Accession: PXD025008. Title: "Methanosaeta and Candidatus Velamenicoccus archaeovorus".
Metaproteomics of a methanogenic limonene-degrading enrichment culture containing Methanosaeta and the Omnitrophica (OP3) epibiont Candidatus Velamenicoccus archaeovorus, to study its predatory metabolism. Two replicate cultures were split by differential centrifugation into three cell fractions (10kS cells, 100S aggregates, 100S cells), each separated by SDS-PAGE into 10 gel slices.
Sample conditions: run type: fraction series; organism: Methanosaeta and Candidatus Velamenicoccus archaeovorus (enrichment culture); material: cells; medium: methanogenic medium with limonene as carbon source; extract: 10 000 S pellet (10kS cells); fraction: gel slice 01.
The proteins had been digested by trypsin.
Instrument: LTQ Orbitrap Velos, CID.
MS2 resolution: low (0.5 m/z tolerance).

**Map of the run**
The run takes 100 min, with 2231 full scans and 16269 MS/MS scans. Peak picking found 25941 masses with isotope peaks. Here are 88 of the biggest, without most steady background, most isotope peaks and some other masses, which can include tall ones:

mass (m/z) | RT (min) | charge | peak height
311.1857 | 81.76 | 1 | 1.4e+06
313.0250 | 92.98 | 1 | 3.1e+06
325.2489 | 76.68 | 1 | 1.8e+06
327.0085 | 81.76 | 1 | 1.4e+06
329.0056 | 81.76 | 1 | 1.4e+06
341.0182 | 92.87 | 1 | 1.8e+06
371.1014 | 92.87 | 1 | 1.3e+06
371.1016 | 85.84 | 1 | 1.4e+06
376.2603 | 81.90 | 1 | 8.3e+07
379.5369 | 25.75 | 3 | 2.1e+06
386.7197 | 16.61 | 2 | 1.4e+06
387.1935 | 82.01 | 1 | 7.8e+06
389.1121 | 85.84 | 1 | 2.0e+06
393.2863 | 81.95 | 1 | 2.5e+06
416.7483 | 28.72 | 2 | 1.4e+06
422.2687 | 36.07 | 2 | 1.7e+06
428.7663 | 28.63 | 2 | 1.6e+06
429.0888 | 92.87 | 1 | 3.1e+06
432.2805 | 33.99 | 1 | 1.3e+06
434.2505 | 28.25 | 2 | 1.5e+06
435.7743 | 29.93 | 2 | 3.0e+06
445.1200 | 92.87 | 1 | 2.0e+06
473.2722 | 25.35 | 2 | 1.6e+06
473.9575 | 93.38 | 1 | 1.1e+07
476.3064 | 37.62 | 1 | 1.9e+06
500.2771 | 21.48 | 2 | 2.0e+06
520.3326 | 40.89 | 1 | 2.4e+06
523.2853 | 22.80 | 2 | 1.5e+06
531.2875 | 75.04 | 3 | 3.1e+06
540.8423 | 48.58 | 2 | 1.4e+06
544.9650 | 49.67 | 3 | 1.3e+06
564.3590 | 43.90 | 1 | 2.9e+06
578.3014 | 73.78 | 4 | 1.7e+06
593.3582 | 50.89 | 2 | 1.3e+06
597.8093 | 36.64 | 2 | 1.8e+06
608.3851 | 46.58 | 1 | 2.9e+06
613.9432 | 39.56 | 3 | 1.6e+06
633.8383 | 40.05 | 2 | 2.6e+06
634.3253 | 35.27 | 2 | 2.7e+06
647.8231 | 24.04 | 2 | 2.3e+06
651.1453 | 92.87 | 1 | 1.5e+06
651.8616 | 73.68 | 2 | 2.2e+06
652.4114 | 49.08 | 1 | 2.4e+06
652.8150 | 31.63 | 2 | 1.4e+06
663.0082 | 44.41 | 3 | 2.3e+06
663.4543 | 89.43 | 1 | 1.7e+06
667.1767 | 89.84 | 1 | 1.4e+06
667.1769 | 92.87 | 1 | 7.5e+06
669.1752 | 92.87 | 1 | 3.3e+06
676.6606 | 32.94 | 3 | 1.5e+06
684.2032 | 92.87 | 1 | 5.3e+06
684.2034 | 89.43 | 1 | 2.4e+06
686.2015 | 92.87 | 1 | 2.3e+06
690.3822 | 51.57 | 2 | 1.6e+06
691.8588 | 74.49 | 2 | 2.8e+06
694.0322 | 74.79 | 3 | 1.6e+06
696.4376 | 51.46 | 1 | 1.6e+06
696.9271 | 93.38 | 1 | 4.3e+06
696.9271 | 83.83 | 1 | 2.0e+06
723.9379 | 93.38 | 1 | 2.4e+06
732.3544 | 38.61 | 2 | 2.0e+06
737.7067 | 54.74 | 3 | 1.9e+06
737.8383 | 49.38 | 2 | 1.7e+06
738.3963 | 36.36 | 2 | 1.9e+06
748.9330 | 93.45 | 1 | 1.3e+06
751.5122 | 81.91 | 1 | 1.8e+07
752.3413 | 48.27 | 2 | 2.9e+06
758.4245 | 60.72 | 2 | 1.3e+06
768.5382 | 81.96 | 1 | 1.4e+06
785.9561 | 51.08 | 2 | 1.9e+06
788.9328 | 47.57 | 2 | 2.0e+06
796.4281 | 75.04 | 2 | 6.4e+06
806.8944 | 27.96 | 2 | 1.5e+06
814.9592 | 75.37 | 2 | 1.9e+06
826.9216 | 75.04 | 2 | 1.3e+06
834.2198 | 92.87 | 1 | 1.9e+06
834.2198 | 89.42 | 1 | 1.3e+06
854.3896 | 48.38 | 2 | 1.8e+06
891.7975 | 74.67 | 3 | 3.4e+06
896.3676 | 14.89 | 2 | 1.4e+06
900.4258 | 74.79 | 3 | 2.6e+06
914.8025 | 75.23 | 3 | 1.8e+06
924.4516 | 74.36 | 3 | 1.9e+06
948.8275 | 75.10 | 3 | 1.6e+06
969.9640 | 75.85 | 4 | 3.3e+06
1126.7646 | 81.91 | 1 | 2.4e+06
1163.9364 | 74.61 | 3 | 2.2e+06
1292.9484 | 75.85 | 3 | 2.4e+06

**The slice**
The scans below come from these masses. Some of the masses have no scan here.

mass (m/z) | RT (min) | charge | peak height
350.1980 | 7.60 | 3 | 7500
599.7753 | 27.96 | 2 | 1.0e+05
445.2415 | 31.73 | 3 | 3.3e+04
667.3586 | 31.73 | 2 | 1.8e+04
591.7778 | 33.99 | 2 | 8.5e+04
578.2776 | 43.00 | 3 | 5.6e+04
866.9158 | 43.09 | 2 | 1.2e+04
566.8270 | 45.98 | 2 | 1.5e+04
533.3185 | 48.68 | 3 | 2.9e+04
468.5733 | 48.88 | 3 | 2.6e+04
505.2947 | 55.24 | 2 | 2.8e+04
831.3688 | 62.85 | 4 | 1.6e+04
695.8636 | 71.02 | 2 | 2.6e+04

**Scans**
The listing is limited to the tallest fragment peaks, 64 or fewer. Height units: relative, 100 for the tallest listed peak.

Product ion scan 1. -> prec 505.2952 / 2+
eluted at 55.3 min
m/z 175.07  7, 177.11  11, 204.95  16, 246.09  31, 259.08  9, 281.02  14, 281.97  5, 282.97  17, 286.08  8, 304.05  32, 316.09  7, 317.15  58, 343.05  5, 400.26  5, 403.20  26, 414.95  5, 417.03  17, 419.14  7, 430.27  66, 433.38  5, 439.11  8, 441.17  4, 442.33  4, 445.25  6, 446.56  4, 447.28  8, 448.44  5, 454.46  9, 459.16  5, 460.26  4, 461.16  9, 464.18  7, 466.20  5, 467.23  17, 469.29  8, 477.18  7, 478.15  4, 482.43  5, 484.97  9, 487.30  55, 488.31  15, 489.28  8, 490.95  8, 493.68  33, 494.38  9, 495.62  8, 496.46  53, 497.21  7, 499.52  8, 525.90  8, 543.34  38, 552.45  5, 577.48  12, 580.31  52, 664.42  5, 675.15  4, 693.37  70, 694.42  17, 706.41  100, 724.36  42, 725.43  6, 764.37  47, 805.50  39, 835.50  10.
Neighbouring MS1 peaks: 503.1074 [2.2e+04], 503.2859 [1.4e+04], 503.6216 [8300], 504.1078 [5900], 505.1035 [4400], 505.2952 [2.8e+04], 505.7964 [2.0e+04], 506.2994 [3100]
Possible peptides: {"GFVYLLAAR": "99%"}
Explained peaks: 175.07: y_1+, 177.11: a_2+, 204.95: b_2+, 246.09: y_2+, 286.08: b_3-H2O+, 304.05: b_3+, 317.15: y_3+, 403.20: y_7++, 430.27: y_4+, 467.23: b_4+, 496.46: prec-H2O++, 543.34: y_5+, 580.31: b_5+, 693.37: b_6+, 694.42: b_6+ isotope, 706.41: y_6+, 764.37: b_7+, 805.50: y_7+, 835.50: b_8+

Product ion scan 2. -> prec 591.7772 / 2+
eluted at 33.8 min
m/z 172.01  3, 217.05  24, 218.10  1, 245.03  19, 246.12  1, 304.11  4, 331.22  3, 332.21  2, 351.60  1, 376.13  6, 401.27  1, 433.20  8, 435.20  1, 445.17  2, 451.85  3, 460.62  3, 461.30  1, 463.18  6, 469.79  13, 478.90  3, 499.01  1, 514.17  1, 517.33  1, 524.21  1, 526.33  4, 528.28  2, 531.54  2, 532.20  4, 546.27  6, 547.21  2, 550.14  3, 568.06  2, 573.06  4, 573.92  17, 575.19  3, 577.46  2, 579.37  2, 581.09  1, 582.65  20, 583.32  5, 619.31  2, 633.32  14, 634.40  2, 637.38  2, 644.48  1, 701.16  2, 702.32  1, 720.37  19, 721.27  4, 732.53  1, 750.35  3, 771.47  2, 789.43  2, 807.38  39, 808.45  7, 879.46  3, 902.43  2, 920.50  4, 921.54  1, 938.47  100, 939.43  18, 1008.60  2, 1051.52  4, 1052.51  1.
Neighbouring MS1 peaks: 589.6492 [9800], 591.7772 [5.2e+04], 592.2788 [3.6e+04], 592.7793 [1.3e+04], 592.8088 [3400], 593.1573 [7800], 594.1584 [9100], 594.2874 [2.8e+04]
Possible peptides: {"MIMSSSLEER": "99%"}
Explained peaks: 217.05: a_2+, 245.03: b_2+, 304.11: y_2+, 376.13: b_3+, 433.20: y_3+, 463.18: b_4+, 469.79: y_8++, 526.33: y_9++, 532.20: b_5-H2O+, 546.27: y_4+, 547.21: y_4+ isotope, 550.14: b_5+, 582.65: prec-H2O++, 619.31: b_6-H2O+, 633.32: y_5+, 634.40: y_5+ isotope, 720.37: y_6+, 721.27: y_6+ isotope, 750.35: b_7+, 807.38: y_7+, 808.45: y_7+ isotope, 879.46: b_8+, 920.50: y_8-H2O+, 921.54: y_8-H2O+ isotope, 938.47: y_8+, 939.43: y_8+ isotope, 1051.52: y_9+, 1052.51: y_9+ isotope

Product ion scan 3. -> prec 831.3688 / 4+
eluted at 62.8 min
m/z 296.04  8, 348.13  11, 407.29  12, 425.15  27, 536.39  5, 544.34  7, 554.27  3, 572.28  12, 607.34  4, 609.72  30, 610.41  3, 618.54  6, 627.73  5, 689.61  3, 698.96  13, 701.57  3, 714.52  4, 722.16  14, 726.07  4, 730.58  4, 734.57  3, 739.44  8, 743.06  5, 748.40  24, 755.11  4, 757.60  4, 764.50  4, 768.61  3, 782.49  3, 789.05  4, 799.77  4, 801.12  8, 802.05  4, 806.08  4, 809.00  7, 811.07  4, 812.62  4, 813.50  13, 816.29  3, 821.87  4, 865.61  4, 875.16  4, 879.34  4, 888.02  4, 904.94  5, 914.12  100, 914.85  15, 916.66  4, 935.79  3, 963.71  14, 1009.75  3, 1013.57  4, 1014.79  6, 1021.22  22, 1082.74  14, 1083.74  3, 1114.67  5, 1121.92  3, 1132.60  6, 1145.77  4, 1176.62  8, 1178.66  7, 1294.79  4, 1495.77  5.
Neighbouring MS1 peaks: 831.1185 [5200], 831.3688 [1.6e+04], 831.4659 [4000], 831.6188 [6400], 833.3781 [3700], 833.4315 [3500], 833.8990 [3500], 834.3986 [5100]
Possible peptides: {"EKELDYDDSWDVPESISYSSAYTEIDHK at M+1": "90%"}
Explained peaks: 609.72: y_16+++, 698.96: b_11++, 739.44: b_12-H2O++, 748.40: b_12++, 801.12: y_14++, 865.61: y_15++, 914.12: y_16++, 963.71: y_17++, 1021.22: y_18++, 1132.60: y_10-H2O+

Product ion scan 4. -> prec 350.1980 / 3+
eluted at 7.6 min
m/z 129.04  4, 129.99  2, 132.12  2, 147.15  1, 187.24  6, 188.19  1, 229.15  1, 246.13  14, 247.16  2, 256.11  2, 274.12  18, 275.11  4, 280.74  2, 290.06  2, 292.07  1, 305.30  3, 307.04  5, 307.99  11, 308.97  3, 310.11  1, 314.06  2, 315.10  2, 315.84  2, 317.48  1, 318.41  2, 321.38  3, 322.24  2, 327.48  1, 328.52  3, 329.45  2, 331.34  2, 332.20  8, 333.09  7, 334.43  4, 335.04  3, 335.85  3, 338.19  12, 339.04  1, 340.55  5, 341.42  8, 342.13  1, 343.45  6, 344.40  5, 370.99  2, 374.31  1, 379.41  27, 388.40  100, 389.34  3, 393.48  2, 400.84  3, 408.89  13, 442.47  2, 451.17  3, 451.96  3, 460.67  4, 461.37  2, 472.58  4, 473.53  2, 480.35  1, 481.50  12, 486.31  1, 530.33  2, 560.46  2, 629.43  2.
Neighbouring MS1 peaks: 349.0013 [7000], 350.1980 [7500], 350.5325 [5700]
Possible peptides: {"SWSKGEVKK": "99%"}
Explained peaks: 246.13: a_2+, 256.11: b_2-H2O+, 274.12: b_2+, 338.19: b_6++, 379.41: y_7-H2O++ or b_7-NH3++, 388.40: y_7++, 481.50: y_8++

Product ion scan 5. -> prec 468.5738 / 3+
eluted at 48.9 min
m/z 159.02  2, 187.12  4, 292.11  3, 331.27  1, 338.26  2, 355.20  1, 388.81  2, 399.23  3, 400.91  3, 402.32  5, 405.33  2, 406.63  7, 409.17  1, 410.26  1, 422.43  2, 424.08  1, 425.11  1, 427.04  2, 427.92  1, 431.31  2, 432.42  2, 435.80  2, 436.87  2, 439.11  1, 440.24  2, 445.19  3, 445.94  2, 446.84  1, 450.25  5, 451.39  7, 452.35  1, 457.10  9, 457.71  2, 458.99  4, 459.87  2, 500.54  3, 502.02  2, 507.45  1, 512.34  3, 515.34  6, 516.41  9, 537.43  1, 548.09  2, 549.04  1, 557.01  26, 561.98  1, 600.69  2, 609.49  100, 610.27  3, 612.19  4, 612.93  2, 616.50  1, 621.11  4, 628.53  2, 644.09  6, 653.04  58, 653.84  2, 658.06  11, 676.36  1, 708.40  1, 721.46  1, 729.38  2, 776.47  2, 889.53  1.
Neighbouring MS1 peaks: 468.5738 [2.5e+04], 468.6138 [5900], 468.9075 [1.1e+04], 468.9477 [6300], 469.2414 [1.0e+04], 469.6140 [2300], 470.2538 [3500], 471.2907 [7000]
Possible peptides: {"VSWENLYLSHR": "99%"}
Explained peaks: 187.12: b_2+, 399.23: y_3+, 512.34: y_4+, 516.41: y_8++, 609.49: y_9++, 653.04: y_10++

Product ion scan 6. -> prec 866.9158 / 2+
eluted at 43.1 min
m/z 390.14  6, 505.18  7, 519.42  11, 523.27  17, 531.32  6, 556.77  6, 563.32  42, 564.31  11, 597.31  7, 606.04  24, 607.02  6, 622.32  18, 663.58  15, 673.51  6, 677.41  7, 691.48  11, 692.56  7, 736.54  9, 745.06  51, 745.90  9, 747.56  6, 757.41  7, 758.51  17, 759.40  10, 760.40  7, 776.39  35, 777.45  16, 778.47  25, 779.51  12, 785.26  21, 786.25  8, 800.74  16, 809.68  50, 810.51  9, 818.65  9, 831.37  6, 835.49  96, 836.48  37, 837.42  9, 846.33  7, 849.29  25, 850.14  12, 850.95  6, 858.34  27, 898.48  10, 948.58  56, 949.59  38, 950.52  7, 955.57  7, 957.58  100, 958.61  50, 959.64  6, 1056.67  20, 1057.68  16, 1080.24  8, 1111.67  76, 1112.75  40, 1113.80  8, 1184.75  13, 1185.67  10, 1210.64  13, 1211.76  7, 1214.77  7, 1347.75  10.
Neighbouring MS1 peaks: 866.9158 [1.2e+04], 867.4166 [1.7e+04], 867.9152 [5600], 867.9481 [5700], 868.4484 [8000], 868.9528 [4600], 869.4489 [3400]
Possible peptides: {"DEYDVYLGSQPYKR": "99%"}
Explained peaks: 390.14: b_3-H2O+, 505.18: b_4-H2O+, 523.27: b_4+, 563.32: y_4+, 564.31: y_4+ isotope, 606.04: y_10++, 622.32: b_5+, 663.58: y_11++, 673.51: y_5-H2O+, 691.48: y_5+, 745.06: y_12++, 757.41: a_6+, 778.47: y_6+, 779.51: y_6+ isotope, 785.26: b_6+, 786.25: b_6+ isotope, 809.68: y_13++, 835.49: y_7+, 836.48: y_7+ isotope, 898.48: b_7+, 948.58: y_8+, 949.59: y_8+ isotope, 955.57: b_8+, 1111.67: y_9+, 1112.75: y_9+ isotope, 1210.64: y_10+, 1211.76: y_10+ isotope

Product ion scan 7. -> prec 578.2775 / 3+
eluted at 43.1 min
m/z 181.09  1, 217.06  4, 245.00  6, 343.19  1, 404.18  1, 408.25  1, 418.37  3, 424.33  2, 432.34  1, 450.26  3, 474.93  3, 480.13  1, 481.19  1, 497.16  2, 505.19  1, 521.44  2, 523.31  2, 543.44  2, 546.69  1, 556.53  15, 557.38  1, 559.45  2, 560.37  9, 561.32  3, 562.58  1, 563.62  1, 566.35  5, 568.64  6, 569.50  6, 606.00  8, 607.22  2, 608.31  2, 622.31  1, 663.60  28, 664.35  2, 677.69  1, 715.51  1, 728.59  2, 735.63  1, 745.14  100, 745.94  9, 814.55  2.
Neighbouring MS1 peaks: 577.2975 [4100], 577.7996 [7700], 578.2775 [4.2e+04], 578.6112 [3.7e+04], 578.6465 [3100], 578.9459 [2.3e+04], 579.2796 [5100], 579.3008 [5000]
Same neutral mass as scan 6, in a different charge state and at about the same time. The peaks in common include that scan's y_10++, y_11++ and y_12++.
Possible peptides: {"DEYDVYLGSQPYKR": "99%"}
Explained peaks: 217.06: a_2+, 245.00: b_2+, 418.37: y_7++, 474.93: y_8++, 556.53: y_9++, 606.00: y_10++, 663.60: y_11++, 745.14: y_12++

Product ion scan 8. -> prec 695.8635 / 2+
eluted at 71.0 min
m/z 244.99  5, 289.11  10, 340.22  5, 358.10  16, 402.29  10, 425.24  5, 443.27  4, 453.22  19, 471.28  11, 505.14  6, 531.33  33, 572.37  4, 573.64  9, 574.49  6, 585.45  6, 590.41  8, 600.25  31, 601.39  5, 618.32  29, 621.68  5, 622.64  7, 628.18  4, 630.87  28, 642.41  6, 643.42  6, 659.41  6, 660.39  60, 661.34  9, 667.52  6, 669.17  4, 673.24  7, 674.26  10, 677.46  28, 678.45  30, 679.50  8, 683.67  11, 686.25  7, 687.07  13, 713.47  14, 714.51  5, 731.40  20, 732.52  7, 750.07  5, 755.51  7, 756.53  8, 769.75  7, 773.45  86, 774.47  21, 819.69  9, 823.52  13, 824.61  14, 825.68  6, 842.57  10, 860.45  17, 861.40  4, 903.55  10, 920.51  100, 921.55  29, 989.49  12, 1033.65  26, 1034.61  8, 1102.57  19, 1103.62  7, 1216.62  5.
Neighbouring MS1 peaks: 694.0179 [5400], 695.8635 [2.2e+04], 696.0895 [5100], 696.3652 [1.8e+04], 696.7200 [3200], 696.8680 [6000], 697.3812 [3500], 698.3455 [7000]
Possible peptides: {"EDILFLEELNR": "99%"}
Explained peaks: 244.99: b_2+, 289.11: y_2+, 340.22: b_3-H2O+, 358.10: b_3+, 402.29: y_3+, 443.27: a_4+, 453.22: b_4-H2O+, 471.28: b_4+, 531.33: y_4+, 600.25: b_5-H2O+, 601.39: b_5-H2O+ isotope, 618.32: b_5+, 642.41: y_5-H2O+, 660.39: y_5+, 661.34: y_5+ isotope, 687.07: prec-H2O++, 713.47: b_6-H2O+, 714.51: b_6-H2O+ isotope, 731.40: b_6+, 732.52: b_6+ isotope, 755.51: y_6-H2O+, 773.45: y_6+, 774.47: y_6+ isotope, 860.45: b_7+, 861.40: b_7+ isotope, 903.55: y_7-NH3+, 920.51: y_7+, 921.55: y_7+ isotope, 989.49: b_8+, 1033.65: y_8+, 1034.61: y_8+ isotope, 1102.57: b_9+, 1103.62: b_9+ isotope, 1216.62: b_10+

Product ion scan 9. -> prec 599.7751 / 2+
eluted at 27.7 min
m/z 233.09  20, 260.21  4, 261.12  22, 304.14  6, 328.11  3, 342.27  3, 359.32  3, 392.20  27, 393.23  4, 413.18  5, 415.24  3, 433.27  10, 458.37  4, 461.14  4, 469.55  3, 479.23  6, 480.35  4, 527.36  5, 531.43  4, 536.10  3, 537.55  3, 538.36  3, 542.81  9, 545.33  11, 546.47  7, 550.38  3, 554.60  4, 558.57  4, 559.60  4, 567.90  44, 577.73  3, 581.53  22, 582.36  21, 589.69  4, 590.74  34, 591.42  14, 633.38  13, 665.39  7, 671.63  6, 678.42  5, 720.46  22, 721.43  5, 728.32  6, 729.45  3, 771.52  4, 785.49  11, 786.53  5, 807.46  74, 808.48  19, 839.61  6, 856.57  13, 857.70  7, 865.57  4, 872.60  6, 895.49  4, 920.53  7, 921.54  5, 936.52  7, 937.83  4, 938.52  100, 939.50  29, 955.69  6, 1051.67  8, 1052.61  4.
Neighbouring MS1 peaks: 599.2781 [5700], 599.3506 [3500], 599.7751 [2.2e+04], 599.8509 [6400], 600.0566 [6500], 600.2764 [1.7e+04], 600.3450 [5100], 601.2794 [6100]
Compared with scan 2, this peptide measures about 16.00 Da heavier. Shared peaks include scan 2's y_2+, y_3+, y_5+, y_6+, y_7+, y_8+ and y_9+. Moved by the same mass: scan 2's b_2+ to 261.12, b_3+ to 392.20, b_4+ to 479.23, b_8+ to 895.49.
Possible peptides: {"M[+15.9949]IMSSSLEER": "99%"}
Explained peaks: 233.09: a_2+, 261.12: b_2+, 304.14: y_2+, 392.20: b_3+, 393.23: b_3+ isotope, 415.24: y_3-H2O+, 433.27: y_3+, 479.23: b_4+, 590.74: prec-H2O++, 633.38: y_5+, 720.46: y_6+, 721.43: y_6+ isotope, 807.46: y_7+, 808.48: y_7+ isotope, 895.49: b_8+, 920.53: y_8-H2O+, 938.52: y_8+, 939.50: y_8+ isotope, 1051.67: y_9+, 1052.61: y_9+ isotope

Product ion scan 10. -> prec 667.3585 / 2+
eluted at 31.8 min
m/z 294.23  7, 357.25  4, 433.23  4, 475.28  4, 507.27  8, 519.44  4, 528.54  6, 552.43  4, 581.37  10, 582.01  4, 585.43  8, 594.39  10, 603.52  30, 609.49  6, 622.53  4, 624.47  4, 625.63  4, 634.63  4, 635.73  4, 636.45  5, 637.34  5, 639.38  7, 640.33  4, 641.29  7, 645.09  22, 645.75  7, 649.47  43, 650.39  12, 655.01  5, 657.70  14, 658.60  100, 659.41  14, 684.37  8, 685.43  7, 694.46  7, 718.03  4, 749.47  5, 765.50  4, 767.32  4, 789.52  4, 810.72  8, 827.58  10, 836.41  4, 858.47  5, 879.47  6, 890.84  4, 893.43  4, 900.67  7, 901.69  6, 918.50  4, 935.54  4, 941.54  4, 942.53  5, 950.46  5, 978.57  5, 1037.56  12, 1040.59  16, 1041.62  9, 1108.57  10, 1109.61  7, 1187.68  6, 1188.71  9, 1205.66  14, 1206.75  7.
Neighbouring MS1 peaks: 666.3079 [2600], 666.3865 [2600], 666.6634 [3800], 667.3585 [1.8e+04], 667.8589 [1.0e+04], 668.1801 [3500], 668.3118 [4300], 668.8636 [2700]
Possible peptides: {"KPASNSIENVFK": "99%"}
Explained peaks: 294.23: y_2+, 507.27: y_4+, 519.44: y_9++, 585.43: b_6+, 594.39: b_11++ or y_11-H2O++, 603.52: y_11++, 636.45: y_5+, 658.60: prec-H2O++, 749.47: y_6+, 827.58: b_8+, 836.41: y_7+, 941.54: b_9+, 950.46: y_8+, 1037.56: y_9+, 1040.59: b_10+, 1041.62: b_10+ isotope, 1108.57: y_10+, 1109.61: y_10+ isotope, 1188.71: y_11-NH3+, 1205.66: y_11+, 1206.75: y_11+ isotope

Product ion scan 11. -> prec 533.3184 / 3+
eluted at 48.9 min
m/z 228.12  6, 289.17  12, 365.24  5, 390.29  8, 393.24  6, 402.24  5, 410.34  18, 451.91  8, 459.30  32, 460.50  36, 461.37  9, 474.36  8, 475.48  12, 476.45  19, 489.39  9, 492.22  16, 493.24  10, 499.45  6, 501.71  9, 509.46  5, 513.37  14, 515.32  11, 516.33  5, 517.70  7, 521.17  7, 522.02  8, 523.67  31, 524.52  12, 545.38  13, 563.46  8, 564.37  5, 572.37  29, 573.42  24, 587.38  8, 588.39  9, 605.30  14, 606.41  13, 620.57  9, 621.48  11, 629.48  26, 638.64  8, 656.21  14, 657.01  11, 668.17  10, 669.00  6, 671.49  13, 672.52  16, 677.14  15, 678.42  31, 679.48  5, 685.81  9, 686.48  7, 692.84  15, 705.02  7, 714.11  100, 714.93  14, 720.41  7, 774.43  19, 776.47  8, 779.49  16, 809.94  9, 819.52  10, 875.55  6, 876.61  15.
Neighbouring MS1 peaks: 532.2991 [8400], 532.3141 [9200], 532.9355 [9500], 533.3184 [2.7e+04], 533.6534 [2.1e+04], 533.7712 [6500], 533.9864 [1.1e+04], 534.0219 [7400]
Possible peptides: {"VKIPAPNVTGGYLLR": "99%"}
Explained peaks: 228.12: b_2+, 390.29: y_7++, 410.34: b_8++ or a_4+, 460.50: b_9++, 489.39: b_10++, 509.46: b_5+, 545.38: y_10++, 588.39: b_6-H2O+, 621.48: y_5+, 629.48: y_12++, 656.21: b_13++, 678.42: y_6+, 679.48: y_6+ isotope, 685.81: y_13++, 720.41: b_7+, 779.49: y_7+, 819.52: b_8+

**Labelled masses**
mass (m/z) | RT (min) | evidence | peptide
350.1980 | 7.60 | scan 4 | SWSKGEVKK
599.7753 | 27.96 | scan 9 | M[+15.9949]IMSSSLEER
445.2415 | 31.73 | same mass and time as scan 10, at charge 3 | KPASNSIENVFK
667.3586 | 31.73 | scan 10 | KPASNSIENVFK
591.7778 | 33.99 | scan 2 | MIMSSSLEER
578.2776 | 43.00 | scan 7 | DEYDVYLGSQPYKR
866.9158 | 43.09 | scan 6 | DEYDVYLGSQPYKR
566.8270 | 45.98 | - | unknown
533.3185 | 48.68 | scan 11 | VKIPAPNVTGGYLLR
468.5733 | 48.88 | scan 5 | VSWENLYLSHR
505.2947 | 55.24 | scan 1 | GFVYLLAAR
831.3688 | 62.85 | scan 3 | EKELDYDDSWDVPESISYSSAYTEIDHK at M+1
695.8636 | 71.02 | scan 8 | EDILFLEELNR